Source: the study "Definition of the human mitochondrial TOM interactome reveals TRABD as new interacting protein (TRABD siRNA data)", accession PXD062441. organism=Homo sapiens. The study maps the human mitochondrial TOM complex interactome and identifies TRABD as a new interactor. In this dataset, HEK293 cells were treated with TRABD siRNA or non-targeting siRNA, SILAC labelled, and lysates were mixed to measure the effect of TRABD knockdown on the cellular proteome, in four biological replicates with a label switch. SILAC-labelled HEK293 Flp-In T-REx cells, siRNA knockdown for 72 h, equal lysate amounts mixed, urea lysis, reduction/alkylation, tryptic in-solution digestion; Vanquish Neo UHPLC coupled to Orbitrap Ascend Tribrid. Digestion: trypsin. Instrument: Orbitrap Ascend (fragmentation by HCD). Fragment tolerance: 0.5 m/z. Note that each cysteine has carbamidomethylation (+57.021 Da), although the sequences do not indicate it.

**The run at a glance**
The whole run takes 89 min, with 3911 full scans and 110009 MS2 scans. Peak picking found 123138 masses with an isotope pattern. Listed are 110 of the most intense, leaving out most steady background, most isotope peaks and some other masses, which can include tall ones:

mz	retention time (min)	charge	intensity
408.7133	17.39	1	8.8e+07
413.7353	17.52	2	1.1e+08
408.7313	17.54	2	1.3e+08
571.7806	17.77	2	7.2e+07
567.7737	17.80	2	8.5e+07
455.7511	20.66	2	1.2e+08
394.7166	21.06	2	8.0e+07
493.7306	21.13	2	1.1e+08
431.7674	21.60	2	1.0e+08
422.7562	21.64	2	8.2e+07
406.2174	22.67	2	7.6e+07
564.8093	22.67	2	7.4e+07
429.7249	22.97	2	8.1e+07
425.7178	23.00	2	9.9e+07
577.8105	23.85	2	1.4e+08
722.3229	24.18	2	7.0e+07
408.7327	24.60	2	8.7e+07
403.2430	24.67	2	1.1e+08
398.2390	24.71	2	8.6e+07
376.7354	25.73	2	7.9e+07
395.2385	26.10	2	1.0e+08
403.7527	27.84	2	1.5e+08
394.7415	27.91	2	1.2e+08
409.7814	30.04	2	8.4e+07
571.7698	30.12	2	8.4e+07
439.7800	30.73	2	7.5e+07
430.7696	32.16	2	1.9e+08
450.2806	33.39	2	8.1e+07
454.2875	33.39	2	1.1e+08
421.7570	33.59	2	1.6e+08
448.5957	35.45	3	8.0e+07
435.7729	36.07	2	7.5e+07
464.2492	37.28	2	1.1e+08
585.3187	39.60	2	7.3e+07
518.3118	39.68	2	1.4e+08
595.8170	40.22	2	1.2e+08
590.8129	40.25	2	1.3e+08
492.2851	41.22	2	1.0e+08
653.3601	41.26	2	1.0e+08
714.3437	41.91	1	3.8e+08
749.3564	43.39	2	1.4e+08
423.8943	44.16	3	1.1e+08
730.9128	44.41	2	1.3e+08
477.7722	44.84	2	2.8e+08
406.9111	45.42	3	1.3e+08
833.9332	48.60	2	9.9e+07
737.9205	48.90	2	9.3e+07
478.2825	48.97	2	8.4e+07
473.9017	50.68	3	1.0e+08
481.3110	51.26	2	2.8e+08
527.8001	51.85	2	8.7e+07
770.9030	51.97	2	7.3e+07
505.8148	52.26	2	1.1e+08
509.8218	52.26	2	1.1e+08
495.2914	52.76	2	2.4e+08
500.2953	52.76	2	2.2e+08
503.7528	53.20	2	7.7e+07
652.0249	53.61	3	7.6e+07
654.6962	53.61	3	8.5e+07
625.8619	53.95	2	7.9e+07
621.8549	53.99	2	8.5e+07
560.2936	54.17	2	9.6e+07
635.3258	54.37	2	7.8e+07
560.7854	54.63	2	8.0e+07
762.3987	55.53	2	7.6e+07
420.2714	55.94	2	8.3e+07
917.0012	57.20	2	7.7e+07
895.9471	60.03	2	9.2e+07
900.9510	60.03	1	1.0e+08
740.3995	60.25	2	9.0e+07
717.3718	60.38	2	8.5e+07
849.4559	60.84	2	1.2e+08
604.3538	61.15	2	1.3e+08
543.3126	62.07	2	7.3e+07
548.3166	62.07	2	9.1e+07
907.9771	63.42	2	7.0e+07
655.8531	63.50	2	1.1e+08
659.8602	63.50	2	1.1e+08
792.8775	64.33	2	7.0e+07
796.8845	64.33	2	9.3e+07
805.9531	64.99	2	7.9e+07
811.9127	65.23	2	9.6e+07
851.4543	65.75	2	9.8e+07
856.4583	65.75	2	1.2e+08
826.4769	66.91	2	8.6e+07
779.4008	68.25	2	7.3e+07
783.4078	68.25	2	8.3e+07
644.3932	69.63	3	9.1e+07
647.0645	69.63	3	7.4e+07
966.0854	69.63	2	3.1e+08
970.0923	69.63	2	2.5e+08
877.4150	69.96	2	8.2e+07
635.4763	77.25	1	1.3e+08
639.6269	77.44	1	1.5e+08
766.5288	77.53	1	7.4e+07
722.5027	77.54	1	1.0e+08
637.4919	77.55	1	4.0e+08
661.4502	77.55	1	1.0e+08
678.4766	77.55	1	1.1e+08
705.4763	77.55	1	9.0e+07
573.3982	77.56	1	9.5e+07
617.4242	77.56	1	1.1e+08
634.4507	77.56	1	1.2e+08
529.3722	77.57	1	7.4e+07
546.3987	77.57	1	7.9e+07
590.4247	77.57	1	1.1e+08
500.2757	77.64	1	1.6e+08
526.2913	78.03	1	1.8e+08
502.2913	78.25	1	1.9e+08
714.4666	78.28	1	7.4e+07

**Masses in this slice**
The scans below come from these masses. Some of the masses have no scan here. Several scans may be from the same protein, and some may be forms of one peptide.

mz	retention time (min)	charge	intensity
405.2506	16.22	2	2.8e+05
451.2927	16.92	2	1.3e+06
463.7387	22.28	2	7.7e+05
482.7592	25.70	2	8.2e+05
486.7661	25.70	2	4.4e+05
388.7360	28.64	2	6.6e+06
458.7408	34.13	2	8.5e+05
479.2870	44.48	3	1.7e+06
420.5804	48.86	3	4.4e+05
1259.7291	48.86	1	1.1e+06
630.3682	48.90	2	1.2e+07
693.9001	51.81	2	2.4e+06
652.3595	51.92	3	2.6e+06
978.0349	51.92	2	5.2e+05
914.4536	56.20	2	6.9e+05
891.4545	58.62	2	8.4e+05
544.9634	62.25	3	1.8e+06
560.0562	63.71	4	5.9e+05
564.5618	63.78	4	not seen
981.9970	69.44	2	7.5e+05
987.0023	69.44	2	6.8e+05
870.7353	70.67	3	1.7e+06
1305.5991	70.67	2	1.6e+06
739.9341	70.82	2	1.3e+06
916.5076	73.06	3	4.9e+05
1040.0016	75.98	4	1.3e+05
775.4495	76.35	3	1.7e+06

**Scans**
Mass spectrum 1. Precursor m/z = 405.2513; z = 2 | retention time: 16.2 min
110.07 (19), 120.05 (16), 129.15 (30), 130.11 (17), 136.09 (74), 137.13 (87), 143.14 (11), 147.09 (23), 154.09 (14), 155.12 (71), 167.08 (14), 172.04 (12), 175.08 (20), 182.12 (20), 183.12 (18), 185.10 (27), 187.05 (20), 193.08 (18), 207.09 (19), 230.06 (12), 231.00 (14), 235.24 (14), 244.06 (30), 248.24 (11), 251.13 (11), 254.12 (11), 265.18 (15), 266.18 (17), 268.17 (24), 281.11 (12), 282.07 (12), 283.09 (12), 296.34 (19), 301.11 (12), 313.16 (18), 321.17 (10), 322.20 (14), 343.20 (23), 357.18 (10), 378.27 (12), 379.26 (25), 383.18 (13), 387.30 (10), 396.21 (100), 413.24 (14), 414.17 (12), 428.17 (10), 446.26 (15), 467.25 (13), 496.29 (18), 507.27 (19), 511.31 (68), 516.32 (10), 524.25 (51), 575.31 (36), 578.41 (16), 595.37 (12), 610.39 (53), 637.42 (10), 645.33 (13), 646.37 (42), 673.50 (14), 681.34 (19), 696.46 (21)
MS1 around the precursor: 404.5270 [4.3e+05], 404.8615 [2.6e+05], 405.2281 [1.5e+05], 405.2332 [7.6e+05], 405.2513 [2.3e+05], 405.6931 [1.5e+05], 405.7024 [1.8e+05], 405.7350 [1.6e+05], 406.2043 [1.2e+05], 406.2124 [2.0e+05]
Candidate: LTQAIQK[Label:13C(6)15N(2)]
Estimated probability: 95%
Peaks accounted for: 137.13 = y1-H2O, 155.12 = y1, 187.05 = a2, 265.18 = y2-H2O, 283.09 = y2, 343.20 = b3, 378.27 = y3-H2O, 467.25 = y4, 595.37 = y5, 637.42 = b6-H2O, 696.46 = y6

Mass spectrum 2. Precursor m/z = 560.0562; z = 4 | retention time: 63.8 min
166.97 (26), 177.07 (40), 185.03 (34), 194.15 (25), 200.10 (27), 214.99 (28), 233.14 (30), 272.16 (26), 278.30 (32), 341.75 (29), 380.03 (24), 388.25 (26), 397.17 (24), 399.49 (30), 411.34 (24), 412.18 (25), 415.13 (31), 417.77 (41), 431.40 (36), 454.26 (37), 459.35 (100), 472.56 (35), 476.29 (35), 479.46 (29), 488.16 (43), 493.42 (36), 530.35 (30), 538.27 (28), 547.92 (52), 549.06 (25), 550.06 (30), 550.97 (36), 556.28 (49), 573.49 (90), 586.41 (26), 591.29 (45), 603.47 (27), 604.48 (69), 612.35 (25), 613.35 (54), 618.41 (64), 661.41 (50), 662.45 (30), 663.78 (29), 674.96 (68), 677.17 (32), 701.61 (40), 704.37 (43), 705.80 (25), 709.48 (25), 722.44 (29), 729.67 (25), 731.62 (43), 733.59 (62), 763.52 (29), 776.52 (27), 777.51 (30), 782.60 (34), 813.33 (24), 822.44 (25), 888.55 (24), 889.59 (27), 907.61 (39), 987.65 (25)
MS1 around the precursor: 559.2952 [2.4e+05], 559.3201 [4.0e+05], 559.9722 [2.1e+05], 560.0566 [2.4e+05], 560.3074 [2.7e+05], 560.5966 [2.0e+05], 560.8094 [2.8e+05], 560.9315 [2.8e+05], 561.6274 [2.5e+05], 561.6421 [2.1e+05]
Candidate: FINEDRLPHLLLYGPPGTGK
Estimated probability: 90%
Peaks accounted for: 233.14 = a2, 388.25 = b6^2, 459.35 = y5, 493.42 = b8^2, 538.27 = y6-H2O, 556.28 = y6, 613.35 = y7, 618.41 = b10^2, 674.96 = b11^2, 722.44 = b12-H2O^2, 731.62 = b12^2, 776.52 = y8, 813.33 = b13^2, 888.55 = b7, 889.59 = y9

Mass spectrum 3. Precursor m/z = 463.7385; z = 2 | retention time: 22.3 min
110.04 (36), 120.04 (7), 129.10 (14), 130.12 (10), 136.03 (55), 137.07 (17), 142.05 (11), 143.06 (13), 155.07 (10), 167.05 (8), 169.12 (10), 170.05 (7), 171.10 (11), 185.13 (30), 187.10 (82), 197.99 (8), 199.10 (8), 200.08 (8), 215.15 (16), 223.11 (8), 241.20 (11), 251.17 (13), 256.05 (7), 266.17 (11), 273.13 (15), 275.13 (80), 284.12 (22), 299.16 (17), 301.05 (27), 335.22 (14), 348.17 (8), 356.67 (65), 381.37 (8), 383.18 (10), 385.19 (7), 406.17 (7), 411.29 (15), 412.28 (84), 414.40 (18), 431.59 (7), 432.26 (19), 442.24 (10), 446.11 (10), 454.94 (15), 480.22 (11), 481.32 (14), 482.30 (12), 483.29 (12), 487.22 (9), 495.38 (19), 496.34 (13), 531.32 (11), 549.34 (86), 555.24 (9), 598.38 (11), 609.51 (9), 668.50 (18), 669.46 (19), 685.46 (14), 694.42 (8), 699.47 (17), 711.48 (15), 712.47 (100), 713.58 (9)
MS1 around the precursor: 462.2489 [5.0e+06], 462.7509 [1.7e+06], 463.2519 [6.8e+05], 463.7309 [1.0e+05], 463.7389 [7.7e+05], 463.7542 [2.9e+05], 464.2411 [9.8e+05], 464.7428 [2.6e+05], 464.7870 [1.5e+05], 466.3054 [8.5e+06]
Candidate: DVYHLNR[Label:13C(6)15N(4)]
Estimated probability: 99%
Peaks accounted for: 110.04 = immonium H, 136.03 = immonium Y, 167.05 = y1-H2O, 185.13 = y1, 187.10 = a2, 215.15 = b2, 275.13 = y4^2, 299.16 = y2, 356.67 = y5^2, 406.17 = y6^2, 412.28 = y3, 454.94 = precursor-H2O^2, 549.34 = y4, 694.42 = y5-H2O, 712.47 = y5, 713.58 = y5 13C

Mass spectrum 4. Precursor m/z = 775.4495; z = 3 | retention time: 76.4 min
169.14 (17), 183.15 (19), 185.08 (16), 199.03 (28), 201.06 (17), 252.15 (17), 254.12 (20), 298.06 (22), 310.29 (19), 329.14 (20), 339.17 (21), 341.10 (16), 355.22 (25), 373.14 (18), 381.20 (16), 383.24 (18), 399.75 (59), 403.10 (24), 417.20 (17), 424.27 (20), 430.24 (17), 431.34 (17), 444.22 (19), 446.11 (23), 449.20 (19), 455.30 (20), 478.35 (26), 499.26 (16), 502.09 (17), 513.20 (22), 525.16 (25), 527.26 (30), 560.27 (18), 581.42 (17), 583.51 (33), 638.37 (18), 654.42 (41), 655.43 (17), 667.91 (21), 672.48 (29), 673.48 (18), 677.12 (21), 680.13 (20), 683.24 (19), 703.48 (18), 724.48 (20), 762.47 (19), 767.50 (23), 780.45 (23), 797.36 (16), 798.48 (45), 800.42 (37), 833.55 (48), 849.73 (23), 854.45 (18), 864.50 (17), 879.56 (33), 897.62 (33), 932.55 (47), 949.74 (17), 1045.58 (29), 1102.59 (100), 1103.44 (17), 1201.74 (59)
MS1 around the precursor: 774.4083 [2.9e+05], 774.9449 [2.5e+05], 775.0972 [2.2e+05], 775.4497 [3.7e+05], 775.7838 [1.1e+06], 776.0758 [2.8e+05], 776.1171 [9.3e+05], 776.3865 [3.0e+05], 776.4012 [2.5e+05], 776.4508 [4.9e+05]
Candidate: IIPAIATTTAAVVGLVCLELYK[Label:13C(6)15N(2)]
Estimated probability: 90%
Peaks accounted for: 431.34 = y3, 560.27 = y4, 673.48 = y5, 833.55 = y6, 864.50 = b9-H2O or y16-H2O^2, 932.55 = y7, 1045.58 = y8, 1102.59 = y9, 1103.44 = y9 13C, 1201.74 = y10

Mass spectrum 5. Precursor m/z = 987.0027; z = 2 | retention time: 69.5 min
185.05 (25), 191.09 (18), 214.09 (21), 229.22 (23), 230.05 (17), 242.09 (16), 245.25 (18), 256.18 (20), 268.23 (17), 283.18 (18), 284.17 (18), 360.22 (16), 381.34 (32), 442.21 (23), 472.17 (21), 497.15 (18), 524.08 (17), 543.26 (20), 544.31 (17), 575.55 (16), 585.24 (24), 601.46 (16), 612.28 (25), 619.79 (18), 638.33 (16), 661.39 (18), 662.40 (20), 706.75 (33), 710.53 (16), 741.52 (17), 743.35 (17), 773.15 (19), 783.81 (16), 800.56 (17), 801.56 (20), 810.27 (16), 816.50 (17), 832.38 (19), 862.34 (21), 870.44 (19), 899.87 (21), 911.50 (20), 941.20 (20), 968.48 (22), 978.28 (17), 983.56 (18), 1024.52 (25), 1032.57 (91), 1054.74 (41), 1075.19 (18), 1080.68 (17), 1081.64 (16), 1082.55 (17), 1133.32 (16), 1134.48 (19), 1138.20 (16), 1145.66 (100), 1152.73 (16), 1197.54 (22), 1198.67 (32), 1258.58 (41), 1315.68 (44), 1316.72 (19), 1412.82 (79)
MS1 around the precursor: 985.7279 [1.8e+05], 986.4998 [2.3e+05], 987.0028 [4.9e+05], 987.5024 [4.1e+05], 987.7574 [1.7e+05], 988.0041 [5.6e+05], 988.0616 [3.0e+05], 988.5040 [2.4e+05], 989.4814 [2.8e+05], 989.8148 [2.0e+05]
Candidate: AFLDNPGILSELCGTLSR[Label:13C(6)15N(4)]
Estimated probability: 90%
Peaks accounted for: 185.05 = y1, 191.09 = a2, 543.26 = y5 or b5-H2O, 706.75 = y13^2, 810.27 = b8-H2O, 816.50 = y7, 978.28 = precursor-H2O^2, 1032.57 = y9, 1145.66 = y10, 1258.58 = y11, 1315.68 = y12, 1316.72 = y12 13C, 1412.82 = y13

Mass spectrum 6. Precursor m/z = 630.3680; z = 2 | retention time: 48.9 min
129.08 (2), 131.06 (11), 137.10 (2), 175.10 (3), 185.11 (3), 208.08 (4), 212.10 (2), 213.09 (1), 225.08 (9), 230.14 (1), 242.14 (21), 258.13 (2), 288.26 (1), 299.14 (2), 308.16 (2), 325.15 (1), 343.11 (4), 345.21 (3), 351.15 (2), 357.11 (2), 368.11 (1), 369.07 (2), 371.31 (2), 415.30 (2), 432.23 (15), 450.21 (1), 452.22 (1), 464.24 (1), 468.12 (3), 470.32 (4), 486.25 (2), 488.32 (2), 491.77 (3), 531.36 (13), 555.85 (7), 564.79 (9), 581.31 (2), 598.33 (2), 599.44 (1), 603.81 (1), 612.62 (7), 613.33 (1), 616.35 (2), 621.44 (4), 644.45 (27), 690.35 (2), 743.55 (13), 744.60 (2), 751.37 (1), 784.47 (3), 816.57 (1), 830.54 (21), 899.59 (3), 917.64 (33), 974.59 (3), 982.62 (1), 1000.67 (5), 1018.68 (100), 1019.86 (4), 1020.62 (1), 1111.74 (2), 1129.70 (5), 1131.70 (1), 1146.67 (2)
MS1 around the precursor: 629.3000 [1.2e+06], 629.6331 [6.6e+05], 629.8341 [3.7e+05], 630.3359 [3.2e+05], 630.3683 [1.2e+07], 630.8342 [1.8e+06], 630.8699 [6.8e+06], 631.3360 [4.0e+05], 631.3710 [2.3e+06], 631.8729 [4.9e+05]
Candidate: LQTSSVLVSGLR
Estimated probability: 99%
Peaks accounted for: 175.10 = y1, 225.08 = b2-NH3, 242.14 = b2, 288.26 = y2, 343.11 = b3, 345.21 = y3, 415.30 = y4-NH3, 432.23 = y4, 531.36 = y5, 564.79 = y11-H2O^2, 616.35 = b6, 621.44 = precursor-H2O^2, 644.45 = y6, 743.55 = y7, 744.60 = y7 13C, 830.54 = y8, 899.59 = y9-H2O, 917.64 = y9, 1000.67 = y10-H2O, 1018.68 = y10, 1019.86 = y10 13C, 1129.70 = y11-NH3, 1146.67 = y11

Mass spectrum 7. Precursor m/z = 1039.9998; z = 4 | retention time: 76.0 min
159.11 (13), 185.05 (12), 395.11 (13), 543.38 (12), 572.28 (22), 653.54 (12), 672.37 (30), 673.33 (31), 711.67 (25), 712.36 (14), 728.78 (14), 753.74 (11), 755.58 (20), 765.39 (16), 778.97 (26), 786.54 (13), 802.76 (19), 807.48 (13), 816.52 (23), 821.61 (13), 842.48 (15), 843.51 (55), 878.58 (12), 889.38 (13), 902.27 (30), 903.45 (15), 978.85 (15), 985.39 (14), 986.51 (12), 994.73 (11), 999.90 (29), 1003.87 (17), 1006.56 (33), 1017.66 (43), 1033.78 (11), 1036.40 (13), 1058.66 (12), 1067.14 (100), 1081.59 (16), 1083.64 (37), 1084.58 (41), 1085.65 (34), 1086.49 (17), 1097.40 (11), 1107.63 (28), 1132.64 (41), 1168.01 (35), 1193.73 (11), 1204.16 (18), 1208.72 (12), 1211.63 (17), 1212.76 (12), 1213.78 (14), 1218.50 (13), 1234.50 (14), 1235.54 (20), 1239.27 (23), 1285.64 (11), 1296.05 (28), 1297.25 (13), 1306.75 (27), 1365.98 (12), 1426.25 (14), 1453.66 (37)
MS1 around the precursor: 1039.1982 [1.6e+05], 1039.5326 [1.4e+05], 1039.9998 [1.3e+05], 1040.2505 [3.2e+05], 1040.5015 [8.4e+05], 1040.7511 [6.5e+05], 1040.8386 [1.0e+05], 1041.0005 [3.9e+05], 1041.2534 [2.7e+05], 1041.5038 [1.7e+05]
Candidate: CPHPLTFDVNNPLHLDYVMAAANLFAQTYGLTGSQDR[Label:13C(6)15N(4)]
Estimated probability: 99%
Peaks accounted for: 185.05 = y1, 395.11 = b3, 572.28 = y5, 673.33 = y6, 753.74 = b13^2, 755.58 = b19^3, 786.54 = y7, 843.51 = y8, 878.58 = b15^2, 902.27 = b24^3, 1006.56 = y9, 1017.66 = b17^2 or b27^3, 1067.14 = b18^2, 1107.63 = y10, 1132.64 = b19^2, 1168.01 = b20^2, 1235.54 = y11, 1239.27 = b22^2, 1296.05 = b23^2, 1306.75 = y12, 1426.25 = b25^2, 1453.66 = y13

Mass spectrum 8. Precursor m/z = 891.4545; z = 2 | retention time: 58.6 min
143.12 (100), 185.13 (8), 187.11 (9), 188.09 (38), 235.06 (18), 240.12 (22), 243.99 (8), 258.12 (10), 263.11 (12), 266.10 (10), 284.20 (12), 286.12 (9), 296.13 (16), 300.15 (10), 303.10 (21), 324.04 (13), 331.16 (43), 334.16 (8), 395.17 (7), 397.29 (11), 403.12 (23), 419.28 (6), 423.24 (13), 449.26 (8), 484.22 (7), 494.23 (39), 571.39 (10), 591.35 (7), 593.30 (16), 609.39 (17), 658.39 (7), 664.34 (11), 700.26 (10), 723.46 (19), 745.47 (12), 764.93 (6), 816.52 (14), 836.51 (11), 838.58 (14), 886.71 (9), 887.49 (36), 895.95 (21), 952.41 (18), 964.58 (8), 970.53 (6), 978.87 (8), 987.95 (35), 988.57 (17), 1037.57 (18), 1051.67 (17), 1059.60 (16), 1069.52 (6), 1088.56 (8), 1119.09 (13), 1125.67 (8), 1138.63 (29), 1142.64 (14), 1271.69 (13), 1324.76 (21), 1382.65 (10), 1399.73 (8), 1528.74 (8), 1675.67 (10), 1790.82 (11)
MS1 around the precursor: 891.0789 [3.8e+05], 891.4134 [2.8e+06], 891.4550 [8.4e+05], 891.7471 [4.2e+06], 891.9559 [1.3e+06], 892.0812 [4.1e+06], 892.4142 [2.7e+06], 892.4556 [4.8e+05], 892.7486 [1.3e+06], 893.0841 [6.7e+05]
Candidate: TLNEWSSQINPDLVR[Label:13C(6)15N(4)]
Estimated probability: 99%
Peaks accounted for: 185.13 = y1, 187.11 = a2, 284.20 = y2, 397.29 = y3, 591.35 = y5-H2O, 609.39 = y5, 723.46 = y6, 836.51 = y7, 964.58 = y8, 1051.67 = y9, 1059.60 = b9, 1138.63 = y10, 1324.76 = y11

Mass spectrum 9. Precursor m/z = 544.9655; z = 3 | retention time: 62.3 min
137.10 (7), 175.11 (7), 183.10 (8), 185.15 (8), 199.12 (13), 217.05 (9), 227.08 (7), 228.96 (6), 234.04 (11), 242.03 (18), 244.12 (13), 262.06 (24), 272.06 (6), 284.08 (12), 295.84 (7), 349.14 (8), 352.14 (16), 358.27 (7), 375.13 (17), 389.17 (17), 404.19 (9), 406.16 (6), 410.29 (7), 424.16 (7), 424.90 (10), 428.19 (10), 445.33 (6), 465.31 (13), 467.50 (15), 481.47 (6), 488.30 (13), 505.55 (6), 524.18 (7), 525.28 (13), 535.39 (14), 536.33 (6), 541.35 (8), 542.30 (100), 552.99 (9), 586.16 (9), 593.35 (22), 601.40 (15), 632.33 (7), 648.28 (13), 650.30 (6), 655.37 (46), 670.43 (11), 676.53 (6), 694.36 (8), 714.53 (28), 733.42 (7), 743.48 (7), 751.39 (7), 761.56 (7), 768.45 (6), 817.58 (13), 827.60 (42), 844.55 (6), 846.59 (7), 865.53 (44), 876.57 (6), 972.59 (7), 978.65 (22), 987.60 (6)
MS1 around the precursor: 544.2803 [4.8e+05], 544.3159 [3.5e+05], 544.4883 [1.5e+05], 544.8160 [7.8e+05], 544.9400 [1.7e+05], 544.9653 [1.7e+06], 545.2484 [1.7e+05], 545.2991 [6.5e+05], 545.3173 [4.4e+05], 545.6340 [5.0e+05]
Candidate: TLHLQTGNLLNWGR[Label:13C(6)15N(4)]
Estimated probability: 99%
Peaks accounted for: 185.15 = y1, 242.03 = y2, 352.14 = b3, 410.29 = y3-H2O, 428.19 = y3, 465.31 = b4, 525.28 = y4-NH3, 542.30 = y4, 593.35 = b5, 632.33 = y11-H2O^2, 655.37 = y5, 694.36 = b6, 733.42 = b7-H2O, 768.45 = y6, 865.53 = b8, 978.65 = b9

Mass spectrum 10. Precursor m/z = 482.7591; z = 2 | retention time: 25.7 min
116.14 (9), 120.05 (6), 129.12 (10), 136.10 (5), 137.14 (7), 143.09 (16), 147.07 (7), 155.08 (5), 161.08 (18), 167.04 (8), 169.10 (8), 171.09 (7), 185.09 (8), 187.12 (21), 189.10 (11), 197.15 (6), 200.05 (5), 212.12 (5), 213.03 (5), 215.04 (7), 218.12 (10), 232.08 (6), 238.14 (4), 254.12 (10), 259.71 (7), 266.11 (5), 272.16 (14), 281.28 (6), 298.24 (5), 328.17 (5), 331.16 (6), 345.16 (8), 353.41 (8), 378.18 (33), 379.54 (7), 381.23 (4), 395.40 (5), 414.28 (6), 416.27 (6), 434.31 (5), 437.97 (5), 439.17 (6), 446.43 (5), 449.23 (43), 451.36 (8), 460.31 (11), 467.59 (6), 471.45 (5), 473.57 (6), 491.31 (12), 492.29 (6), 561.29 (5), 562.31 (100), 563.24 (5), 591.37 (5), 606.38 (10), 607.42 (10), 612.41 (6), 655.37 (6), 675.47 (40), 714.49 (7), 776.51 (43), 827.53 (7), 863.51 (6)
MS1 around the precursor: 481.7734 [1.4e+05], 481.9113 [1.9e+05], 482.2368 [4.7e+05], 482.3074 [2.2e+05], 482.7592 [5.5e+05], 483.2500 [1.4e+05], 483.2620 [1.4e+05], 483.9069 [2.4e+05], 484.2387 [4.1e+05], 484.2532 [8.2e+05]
Candidate: TSTILACAK
Estimated probability: 99%
Peaks accounted for: 129.12 = y1-H2O, 147.07 = y1, 161.08 = a2, 171.09 = b2-H2O, 189.10 = b2, 218.12 = y2, 272.16 = b3-H2O, 378.18 = y3, 449.23 = y4, 562.31 = y5, 563.24 = y5 13C, 675.47 = y6, 776.51 = y7, 863.51 = y8

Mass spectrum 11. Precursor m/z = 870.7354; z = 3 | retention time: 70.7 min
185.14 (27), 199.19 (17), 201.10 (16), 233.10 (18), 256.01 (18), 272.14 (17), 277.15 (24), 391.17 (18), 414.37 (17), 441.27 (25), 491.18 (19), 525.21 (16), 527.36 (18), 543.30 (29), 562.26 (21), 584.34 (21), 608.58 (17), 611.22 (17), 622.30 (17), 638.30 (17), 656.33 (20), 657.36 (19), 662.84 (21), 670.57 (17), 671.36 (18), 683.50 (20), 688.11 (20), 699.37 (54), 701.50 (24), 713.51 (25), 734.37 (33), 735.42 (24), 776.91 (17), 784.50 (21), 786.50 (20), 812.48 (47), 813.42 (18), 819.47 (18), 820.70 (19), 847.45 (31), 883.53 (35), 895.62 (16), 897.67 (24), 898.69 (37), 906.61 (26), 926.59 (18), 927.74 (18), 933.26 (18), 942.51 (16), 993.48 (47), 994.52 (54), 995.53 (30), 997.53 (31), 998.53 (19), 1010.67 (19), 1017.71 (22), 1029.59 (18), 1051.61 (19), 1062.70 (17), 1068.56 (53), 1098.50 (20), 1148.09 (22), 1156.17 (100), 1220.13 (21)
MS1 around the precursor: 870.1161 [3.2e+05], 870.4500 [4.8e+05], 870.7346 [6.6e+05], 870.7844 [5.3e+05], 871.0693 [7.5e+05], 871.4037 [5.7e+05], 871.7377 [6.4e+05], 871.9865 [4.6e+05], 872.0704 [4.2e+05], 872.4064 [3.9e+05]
Candidate: IYDDDFFQNLDGVANALDNVDAR[Label:13C(6)15N(4)]
Estimated probability: 99%
Peaks accounted for: 185.14 = y1, 277.15 = b2, 584.34 = y5, 622.30 = b5, 670.57 = y13^2, 699.37 = y6, 713.51 = b12-H2O^2, 812.48 = y7, 813.42 = y7 13C, 883.53 = y8, 997.53 = y9, 998.53 = y9 13C, 1068.56 = y10

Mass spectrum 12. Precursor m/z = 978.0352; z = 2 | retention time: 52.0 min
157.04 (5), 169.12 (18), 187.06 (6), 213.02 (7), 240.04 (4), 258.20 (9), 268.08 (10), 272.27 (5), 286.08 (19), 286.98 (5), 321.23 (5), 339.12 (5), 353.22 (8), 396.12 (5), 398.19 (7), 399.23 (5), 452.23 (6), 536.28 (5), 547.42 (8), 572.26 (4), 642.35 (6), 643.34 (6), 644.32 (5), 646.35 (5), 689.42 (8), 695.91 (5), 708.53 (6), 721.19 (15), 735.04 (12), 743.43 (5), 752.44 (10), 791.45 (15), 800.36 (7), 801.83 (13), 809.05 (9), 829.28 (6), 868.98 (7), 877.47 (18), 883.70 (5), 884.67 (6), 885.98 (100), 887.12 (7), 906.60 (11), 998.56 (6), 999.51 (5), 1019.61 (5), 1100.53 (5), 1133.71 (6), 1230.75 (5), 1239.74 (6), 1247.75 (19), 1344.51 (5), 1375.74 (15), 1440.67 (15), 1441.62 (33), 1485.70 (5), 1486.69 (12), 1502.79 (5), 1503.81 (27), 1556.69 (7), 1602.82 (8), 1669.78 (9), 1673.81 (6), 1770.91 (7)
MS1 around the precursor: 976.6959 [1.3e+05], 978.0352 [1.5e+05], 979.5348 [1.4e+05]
Candidate: ALPAVQQNNLDEDLIR[Label:13C(6)15N(4)]K[Label:13C(6)15N(2)]
Estimated probability: 99%
Peaks accounted for: 157.04 = a2, 321.23 = y2, 353.22 = b4, 452.23 = b5, 547.42 = y4, 708.53 = b7, 743.43 = y12-H2O^2, 752.44 = y12^2, 791.45 = y6, 801.83 = y13^2, 885.98 = y15^2, 906.60 = y7, 1019.61 = y8, 1133.71 = y9, 1230.75 = y10-NH3, 1247.75 = y10, 1375.74 = y11, 1485.70 = y12-H2O, 1486.69 = y12-NH3, 1503.81 = y12, 1602.82 = y13, 1673.81 = y14, 1770.91 = y15

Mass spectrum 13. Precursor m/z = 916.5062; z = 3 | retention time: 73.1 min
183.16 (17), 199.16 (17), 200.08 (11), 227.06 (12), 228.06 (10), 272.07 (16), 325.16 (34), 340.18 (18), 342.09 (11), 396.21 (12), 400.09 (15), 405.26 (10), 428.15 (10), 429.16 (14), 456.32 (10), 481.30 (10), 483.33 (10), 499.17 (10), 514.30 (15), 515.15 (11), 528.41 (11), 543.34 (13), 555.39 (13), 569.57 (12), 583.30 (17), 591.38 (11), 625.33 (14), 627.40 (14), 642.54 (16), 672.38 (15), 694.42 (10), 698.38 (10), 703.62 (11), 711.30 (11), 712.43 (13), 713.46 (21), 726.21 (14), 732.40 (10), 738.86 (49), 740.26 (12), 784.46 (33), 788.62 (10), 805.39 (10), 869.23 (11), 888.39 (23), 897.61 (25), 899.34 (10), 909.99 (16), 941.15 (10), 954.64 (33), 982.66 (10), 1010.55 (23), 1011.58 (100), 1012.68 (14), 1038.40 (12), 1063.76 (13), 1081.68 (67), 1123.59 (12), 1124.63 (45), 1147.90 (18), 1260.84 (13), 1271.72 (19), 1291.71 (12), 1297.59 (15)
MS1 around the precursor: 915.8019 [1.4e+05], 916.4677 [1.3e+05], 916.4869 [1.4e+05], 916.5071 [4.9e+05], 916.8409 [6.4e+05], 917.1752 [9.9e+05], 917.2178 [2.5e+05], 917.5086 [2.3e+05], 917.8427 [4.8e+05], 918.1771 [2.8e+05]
Candidate: K[Label:13C(6)15N(2)]LAYVAAGDLAPINAFIGGLAAQEVMK[Label:13C(6)15N(2)]
Estimated probability: 98%
Peaks accounted for: 456.32 = a4, 514.30 = y4, 555.39 = a5, 583.30 = b5, 625.33 = y5-NH3, 694.42 = b14-H2O^2, 703.62 = b14^2, 713.46 = y6, 738.86 = b15^2, 784.46 = y7, 869.23 = b17^2, 954.64 = y9, 982.66 = b20^2 or a10, 1010.55 = b10, 1011.58 = y10, 1012.68 = y10 13C, 1081.68 = b11, 1124.63 = y11, 1271.72 = y12, 1291.71 = b13

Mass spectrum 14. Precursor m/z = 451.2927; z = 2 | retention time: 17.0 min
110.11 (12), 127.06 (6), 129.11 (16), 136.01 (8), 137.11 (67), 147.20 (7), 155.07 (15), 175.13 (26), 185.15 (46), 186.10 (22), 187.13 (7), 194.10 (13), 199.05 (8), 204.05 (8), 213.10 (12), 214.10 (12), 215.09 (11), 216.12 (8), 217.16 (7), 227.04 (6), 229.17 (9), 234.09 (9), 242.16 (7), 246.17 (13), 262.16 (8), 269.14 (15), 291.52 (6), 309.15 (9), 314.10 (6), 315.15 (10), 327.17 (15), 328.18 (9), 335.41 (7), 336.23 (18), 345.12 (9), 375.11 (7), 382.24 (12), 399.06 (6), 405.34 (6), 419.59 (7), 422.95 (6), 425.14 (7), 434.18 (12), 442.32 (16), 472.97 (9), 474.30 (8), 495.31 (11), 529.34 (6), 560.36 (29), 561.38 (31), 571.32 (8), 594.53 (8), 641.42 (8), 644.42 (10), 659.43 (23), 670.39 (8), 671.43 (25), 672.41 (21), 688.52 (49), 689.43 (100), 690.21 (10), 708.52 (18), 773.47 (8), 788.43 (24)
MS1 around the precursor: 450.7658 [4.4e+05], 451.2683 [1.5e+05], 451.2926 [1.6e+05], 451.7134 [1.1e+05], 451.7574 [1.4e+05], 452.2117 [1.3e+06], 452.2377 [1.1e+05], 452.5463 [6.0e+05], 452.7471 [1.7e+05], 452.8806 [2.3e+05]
Candidate: GK[Label:13C(6)15N(2)]NVLINK[Label:13C(6)15N(2)]
Estimated probability: 90%
Peaks accounted for: 137.11 = y1-H2O, 155.07 = y1, 194.10 = b2, 269.14 = y2, 382.24 = y3, 422.95 = y7^2, 442.32 = precursor-H2O^2, 495.31 = y4, 708.52 = y6

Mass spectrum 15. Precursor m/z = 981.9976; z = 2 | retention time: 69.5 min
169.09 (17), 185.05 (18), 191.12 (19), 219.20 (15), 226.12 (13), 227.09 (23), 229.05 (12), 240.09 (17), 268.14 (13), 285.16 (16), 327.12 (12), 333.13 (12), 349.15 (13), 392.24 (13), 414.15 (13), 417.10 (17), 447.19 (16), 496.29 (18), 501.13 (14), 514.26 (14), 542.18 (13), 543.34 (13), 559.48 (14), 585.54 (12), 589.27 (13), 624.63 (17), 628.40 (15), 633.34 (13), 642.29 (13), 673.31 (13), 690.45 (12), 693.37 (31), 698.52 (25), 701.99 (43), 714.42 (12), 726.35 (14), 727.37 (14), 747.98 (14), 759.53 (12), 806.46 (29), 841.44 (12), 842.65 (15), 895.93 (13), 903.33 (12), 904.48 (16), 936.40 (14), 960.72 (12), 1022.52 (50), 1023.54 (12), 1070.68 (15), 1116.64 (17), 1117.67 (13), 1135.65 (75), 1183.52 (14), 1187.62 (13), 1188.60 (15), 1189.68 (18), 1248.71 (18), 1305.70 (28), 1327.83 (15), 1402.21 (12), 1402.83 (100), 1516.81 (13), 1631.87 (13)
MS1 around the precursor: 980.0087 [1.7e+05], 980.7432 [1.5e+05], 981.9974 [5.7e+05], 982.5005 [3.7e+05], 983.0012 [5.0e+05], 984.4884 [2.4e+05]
Relative to scan 5, the neutral mass is about 10.01 Da lighter. Moved by the same mass: scan 5's y7 to 806.46, y9 to 1022.52, y10 to 1135.65, y11 to 1248.71, y12 to 1305.70.
Candidate: AFLDNPGILSELCGTLSR
Estimated probability: 99%
Peaks accounted for: 191.12 = a2, 219.20 = b2, 447.19 = b4, 543.34 = b5-H2O, 693.37 = y6, 701.99 = y13^2, 806.46 = y7, 1022.52 = y9, 1023.54 = y9 13C, 1135.65 = y10, 1248.71 = y11, 1305.70 = y12, 1402.83 = y13, 1516.81 = y14, 1631.87 = y15

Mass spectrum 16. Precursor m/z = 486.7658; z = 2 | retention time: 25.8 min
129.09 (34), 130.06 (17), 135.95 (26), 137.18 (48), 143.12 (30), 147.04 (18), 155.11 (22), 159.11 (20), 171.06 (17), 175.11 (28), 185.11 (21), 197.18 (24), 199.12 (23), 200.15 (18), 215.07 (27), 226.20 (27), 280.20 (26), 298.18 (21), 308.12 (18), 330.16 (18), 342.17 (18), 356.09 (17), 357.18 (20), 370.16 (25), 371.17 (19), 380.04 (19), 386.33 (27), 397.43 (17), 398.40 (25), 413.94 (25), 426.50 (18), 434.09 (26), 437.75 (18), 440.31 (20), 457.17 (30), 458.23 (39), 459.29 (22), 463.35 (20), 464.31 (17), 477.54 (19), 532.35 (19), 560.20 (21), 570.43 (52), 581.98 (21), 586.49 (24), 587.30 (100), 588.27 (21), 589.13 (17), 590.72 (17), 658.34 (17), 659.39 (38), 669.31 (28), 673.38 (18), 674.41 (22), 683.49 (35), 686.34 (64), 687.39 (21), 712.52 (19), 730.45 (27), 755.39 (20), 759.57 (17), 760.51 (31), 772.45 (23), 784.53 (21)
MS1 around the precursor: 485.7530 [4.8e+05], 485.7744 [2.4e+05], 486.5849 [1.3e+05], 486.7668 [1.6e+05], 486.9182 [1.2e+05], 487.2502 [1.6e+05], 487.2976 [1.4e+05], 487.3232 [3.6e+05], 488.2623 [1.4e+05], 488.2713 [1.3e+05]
Compared with scan 10, this peptide measures about 8.01 Da heavier. Shifted by that mass: that scan's y1 to 155.11, y2 to 226.20, y3 to 386.33, y4 to 457.17, y5 to 570.43.
Candidate: TSTILACAK[Label:13C(6)15N(2)]
Estimated probability: 99%
Peaks accounted for: 137.18 = y1-H2O, 155.11 = y1, 171.06 = b2-H2O, 226.20 = y2, 386.33 = y3, 457.17 = y4, 570.43 = y5, 587.30 = b6, 588.27 = b6 13C, 683.49 = y6, 784.53 = y7

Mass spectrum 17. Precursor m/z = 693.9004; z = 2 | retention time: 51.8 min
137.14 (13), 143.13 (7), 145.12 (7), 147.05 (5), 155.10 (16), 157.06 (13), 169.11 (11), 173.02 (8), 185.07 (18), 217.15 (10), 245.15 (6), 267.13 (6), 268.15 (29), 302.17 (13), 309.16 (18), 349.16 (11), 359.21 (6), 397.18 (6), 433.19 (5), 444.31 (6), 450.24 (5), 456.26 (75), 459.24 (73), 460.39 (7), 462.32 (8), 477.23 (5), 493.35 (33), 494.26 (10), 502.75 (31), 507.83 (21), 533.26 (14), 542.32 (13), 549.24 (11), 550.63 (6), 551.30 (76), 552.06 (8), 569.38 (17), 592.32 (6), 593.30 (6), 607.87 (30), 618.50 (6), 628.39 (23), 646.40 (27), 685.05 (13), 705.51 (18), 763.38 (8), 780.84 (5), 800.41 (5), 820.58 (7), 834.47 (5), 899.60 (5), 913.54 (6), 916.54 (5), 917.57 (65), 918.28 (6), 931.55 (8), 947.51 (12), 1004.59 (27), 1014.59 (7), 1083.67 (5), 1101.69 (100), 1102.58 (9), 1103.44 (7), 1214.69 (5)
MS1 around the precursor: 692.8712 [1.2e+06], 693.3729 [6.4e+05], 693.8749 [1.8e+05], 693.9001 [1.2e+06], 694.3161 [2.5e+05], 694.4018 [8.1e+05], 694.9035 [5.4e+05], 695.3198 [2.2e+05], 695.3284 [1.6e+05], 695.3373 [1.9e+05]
Candidate: ATLPSPDK[Label:13C(6)15N(2)]LPGFK[Label:13C(6)15N(2)]
Estimated probability: 99%
Peaks accounted for: 137.14 = y1-H2O, 145.12 = a2, 155.10 = y1 or b2-H2O, 173.02 = b2, 268.15 = b3-H2O, 302.17 = y2, 359.21 = y3, 456.26 = y4, 459.24 = y8^2, 502.75 = y9^2, 542.32 = y10-H2O^2, 549.24 = b6-H2O, 551.30 = y10^2 or y5-H2O, 569.38 = y5, 607.87 = y11^2, 685.05 = precursor-H2O^2, 705.51 = y6, 800.41 = b8-H2O, 820.58 = y7, 899.60 = y8-H2O, 913.54 = b9-H2O, 917.57 = y8, 931.55 = b9, 1004.59 = y9, 1083.67 = y10-H2O, 1101.69 = y10, 1102.58 = y10 13C

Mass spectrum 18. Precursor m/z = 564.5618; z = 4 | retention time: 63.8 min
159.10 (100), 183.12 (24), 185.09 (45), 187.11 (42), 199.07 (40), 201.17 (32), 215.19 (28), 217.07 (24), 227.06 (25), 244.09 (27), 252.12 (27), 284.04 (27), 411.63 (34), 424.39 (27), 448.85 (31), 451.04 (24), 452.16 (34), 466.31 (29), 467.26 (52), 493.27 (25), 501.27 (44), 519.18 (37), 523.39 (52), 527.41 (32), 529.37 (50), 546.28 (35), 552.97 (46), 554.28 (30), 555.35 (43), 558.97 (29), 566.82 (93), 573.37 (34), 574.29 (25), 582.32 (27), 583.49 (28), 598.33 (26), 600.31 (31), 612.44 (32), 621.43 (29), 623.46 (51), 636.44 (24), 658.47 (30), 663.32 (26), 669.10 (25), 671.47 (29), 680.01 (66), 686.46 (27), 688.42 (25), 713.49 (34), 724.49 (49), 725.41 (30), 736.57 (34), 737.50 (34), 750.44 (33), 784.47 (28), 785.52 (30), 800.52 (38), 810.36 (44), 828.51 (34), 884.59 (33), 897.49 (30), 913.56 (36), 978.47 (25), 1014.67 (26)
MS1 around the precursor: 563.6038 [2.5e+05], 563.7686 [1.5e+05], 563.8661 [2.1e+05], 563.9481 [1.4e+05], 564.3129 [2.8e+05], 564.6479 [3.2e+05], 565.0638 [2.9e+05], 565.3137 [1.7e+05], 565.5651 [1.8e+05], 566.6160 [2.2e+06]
Candidate: FINEDR[Label:13C(6)15N(4)]LPHLLLYGPPGTGK[Label:13C(6)15N(2)]
Estimated probability: 90%
Peaks accounted for: 467.26 = y5, 566.82 = b9^2, 621.43 = y7, 623.46 = b10^2, 784.47 = y8, 785.52 = b6, 897.49 = y9, 978.47 = b8-NH3

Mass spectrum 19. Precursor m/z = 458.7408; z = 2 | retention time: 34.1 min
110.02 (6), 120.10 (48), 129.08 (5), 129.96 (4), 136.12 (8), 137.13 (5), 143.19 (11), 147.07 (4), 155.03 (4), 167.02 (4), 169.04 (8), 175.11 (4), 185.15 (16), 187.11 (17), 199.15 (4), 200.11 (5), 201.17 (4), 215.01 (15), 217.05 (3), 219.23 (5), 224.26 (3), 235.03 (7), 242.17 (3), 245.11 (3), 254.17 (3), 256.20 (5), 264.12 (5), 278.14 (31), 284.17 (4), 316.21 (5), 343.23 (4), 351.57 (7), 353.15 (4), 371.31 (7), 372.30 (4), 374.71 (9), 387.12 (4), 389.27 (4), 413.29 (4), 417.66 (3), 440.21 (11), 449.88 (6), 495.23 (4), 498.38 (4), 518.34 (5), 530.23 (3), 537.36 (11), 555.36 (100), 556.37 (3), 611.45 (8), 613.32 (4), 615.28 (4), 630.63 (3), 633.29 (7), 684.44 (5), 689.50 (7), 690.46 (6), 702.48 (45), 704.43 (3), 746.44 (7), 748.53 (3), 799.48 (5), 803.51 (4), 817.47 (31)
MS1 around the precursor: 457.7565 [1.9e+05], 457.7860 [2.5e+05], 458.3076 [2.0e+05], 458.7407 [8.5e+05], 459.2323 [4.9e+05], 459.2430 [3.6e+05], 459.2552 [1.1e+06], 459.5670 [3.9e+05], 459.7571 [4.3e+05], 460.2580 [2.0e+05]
Candidate: VDFPSSVR[Label:13C(6)15N(4)]
Estimated probability: 99%
Peaks accounted for: 120.10 = immonium F, 185.15 = y1, 187.11 = a2, 215.01 = b2, 278.14 = y5^2, 284.17 = y2, 371.31 = y3, 440.21 = y4-H2O, 518.34 = a5, 537.36 = y5-H2O, 555.36 = y5, 556.37 = y5 13C, 615.28 = b6-H2O, 633.29 = b6, 684.44 = y6-H2O, 702.48 = y6, 704.43 = a7, 799.48 = y7-H2O, 817.47 = y7

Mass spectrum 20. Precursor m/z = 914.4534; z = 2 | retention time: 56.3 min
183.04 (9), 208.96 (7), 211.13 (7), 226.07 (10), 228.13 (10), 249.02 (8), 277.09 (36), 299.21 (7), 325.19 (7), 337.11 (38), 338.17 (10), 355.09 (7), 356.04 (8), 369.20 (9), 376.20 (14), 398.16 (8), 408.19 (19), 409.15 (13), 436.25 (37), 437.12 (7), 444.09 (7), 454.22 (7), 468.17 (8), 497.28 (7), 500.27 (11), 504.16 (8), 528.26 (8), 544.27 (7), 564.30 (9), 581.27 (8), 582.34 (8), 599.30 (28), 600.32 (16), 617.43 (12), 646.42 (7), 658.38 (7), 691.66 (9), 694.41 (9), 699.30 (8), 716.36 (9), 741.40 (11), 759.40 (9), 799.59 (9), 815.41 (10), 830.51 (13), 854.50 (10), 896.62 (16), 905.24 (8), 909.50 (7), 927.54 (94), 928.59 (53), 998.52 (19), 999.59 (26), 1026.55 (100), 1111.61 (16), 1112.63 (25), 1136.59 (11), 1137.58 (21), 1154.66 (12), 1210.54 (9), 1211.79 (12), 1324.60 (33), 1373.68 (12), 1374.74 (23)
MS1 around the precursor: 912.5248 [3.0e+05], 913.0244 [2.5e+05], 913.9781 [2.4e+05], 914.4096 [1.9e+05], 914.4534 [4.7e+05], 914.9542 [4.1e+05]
Candidate: FEVQGLQPNGEEMTLK[Label:13C(6)15N(2)]
Estimated probability: 98%
Peaks accounted for: 249.02 = a2, 277.09 = b2, 369.20 = y3, 376.20 = b3, 500.27 = y4, 504.16 = b4, 544.27 = b5-NH3, 646.42 = a6, 741.40 = y6-NH3, 815.41 = y7, 1026.55 = y9, 1136.59 = y10-H2O, 1137.58 = y10-NH3, 1154.66 = y10, 1324.60 = y12

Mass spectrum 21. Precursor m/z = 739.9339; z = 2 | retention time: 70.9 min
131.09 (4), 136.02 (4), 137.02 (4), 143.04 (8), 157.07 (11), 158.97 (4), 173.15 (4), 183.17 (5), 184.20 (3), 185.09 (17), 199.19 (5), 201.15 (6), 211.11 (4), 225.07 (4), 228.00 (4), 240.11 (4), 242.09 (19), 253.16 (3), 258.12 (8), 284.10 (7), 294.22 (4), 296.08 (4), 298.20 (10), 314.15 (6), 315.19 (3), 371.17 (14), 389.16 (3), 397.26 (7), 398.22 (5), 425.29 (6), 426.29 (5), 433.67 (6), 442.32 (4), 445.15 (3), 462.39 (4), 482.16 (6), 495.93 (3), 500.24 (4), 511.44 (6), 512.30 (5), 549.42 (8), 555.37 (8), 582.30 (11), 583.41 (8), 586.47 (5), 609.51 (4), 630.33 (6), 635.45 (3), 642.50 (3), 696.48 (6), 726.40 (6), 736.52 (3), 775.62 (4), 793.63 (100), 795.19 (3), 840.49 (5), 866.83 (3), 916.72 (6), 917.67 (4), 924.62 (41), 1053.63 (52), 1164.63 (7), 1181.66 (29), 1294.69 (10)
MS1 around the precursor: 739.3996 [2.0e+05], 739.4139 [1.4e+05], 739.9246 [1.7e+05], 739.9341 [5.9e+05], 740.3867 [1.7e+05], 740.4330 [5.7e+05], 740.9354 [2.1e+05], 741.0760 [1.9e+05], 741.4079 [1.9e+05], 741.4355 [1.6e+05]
Candidate: ALLQEMPLTALLR[Label:13C(6)15N(4)]
Estimated probability: 99%
Peaks accounted for: 157.07 = a2, 185.09 = y1 or b2, 298.20 = y2 or b3, 397.26 = y7^2, 426.29 = b4, 555.37 = b5, 582.30 = y10-H2O^2, 583.41 = y5, 696.48 = y6, 793.63 = y7, 924.62 = y8, 1053.63 = y9, 1181.66 = y10 or b11, 1294.69 = y11 or b12

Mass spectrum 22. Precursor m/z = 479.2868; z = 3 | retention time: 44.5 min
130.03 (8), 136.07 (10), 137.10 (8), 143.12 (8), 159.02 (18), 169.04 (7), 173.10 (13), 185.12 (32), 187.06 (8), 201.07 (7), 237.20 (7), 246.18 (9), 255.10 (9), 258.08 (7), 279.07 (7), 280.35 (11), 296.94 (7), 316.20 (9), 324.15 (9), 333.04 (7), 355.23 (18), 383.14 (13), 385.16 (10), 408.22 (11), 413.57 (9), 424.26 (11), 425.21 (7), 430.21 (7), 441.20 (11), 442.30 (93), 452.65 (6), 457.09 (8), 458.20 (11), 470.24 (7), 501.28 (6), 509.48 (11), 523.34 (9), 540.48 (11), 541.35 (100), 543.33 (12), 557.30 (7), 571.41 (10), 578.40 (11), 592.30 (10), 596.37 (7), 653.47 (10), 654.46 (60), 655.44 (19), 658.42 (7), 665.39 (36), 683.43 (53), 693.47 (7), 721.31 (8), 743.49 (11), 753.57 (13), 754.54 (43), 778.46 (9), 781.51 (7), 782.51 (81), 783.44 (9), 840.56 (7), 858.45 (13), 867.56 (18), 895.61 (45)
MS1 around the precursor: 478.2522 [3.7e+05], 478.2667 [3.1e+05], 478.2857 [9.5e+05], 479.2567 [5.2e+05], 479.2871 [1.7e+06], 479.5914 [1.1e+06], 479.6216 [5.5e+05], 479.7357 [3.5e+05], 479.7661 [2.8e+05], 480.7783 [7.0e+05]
Candidate: R[Label:13C(6)15N(4)]LQTSSVLVSGLR[Label:13C(6)15N(4)]
Estimated probability: 99%
Peaks accounted for: 185.12 = y1, 280.35 = b2 or y2-H2O, 355.23 = y3, 408.22 = b3, 442.30 = y4, 509.48 = b4, 523.34 = y5-H2O, 541.35 = y5, 578.40 = b5-H2O, 596.37 = b5, 654.46 = y6, 655.44 = y6 13C, 665.39 = b6-H2O, 683.43 = b6, 753.57 = y7, 782.51 = b7, 783.44 = b7 13C, 840.56 = y8, 895.61 = b8

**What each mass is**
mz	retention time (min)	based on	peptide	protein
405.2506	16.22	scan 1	LTQAIQK[Label:13C(6)15N(2)]	MRPS18B (or a close relative)
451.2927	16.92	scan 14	GK[Label:13C(6)15N(2)]NVLINK[Label:13C(6)15N(2)]	CALR
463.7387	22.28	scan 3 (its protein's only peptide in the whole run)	DVYHLNR[Label:13C(6)15N(4)]	MAZ (or a close relative) (rests on one peptide)
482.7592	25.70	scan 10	TSTILACAK	RFC5
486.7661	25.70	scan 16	TSTILACAK[Label:13C(6)15N(2)]	RFC5
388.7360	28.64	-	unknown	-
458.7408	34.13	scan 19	VDFPSSVR[Label:13C(6)15N(4)]	RFC5
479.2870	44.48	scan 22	R[Label:13C(6)15N(4)]LQTSSVLVSGLR[Label:13C(6)15N(4)]	UBA1
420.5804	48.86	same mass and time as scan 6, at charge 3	LQTSSVLVSGLR	UBA1
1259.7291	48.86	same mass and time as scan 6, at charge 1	LQTSSVLVSGLR	UBA1
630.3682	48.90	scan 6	LQTSSVLVSGLR	UBA1
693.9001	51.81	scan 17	ATLPSPDK[Label:13C(6)15N(2)]LPGFK[Label:13C(6)15N(2)]	UBA1
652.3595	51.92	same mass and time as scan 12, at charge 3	ALPAVQQNNLDEDLIR[Label:13C(6)15N(4)]K[Label:13C(6)15N(2)]	UBA1
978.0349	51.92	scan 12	ALPAVQQNNLDEDLIR[Label:13C(6)15N(4)]K[Label:13C(6)15N(2)]	UBA1
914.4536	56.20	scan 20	FEVQGLQPNGEEMTLK[Label:13C(6)15N(2)]	UBA1
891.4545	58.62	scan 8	TLNEWSSQINPDLVR[Label:13C(6)15N(4)]	GCLM
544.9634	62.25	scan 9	TLHLQTGNLLNWGR[Label:13C(6)15N(4)]	GCLM
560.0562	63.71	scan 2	FINEDRLPHLLLYGPPGTGK	RFC5
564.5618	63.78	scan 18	FINEDR[Label:13C(6)15N(4)]LPHLLLYGPPGTGK[Label:13C(6)15N(2)]	RFC5
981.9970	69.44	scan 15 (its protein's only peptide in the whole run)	AFLDNPGILSELCGTLSR	ARMC6 (rests on one peptide)
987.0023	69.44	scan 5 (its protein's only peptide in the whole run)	AFLDNPGILSELCGTLSR[Label:13C(6)15N(4)]	ARMC6 (rests on one peptide)
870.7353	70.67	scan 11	IYDDDFFQNLDGVANALDNVDAR[Label:13C(6)15N(4)]	UBA1
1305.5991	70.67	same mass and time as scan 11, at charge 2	IYDDDFFQNLDGVANALDNVDAR[Label:13C(6)15N(4)]	UBA1
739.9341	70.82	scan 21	ALLQEMPLTALLR[Label:13C(6)15N(4)]	RO60
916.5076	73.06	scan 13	K[Label:13C(6)15N(2)]LAYVAAGDLAPINAFIGGLAAQEVMK[Label:13C(6)15N(2)]	UBA1
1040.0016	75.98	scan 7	CPHPLTFDVNNPLHLDYVMAAANLFAQTYGLTGSQDR[Label:13C(6)15N(4)]	UBA1
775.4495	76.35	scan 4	IIPAIATTTAAVVGLVCLELYK[Label:13C(6)15N(2)]	UBA1

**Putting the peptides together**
- Scans 2, 10, 16, 18 and 19: 3 peptides of Replication factor C subunit 5 (RFC5, P40937). These scans cover residues 47-75 and 291-298 of its 340 residues.
- Scans 4, 6, 7, 11, 12, 13, 17, 20 and 22: 9 peptides of Ubiquitin-like modifier-activating enzyme 1 (UBA1, P22314). These scans cover residues 69-81, 369-411, 559-581, 748-784, 831-843, 890-911 and 958-973 of its 1058 residues.
- Scans 8 and 9: 2 peptides of Glutamate--cysteine ligase regulatory subunit (GCLM, P48507). These scans cover residues 17-30 and 50-64 of its 274 residues.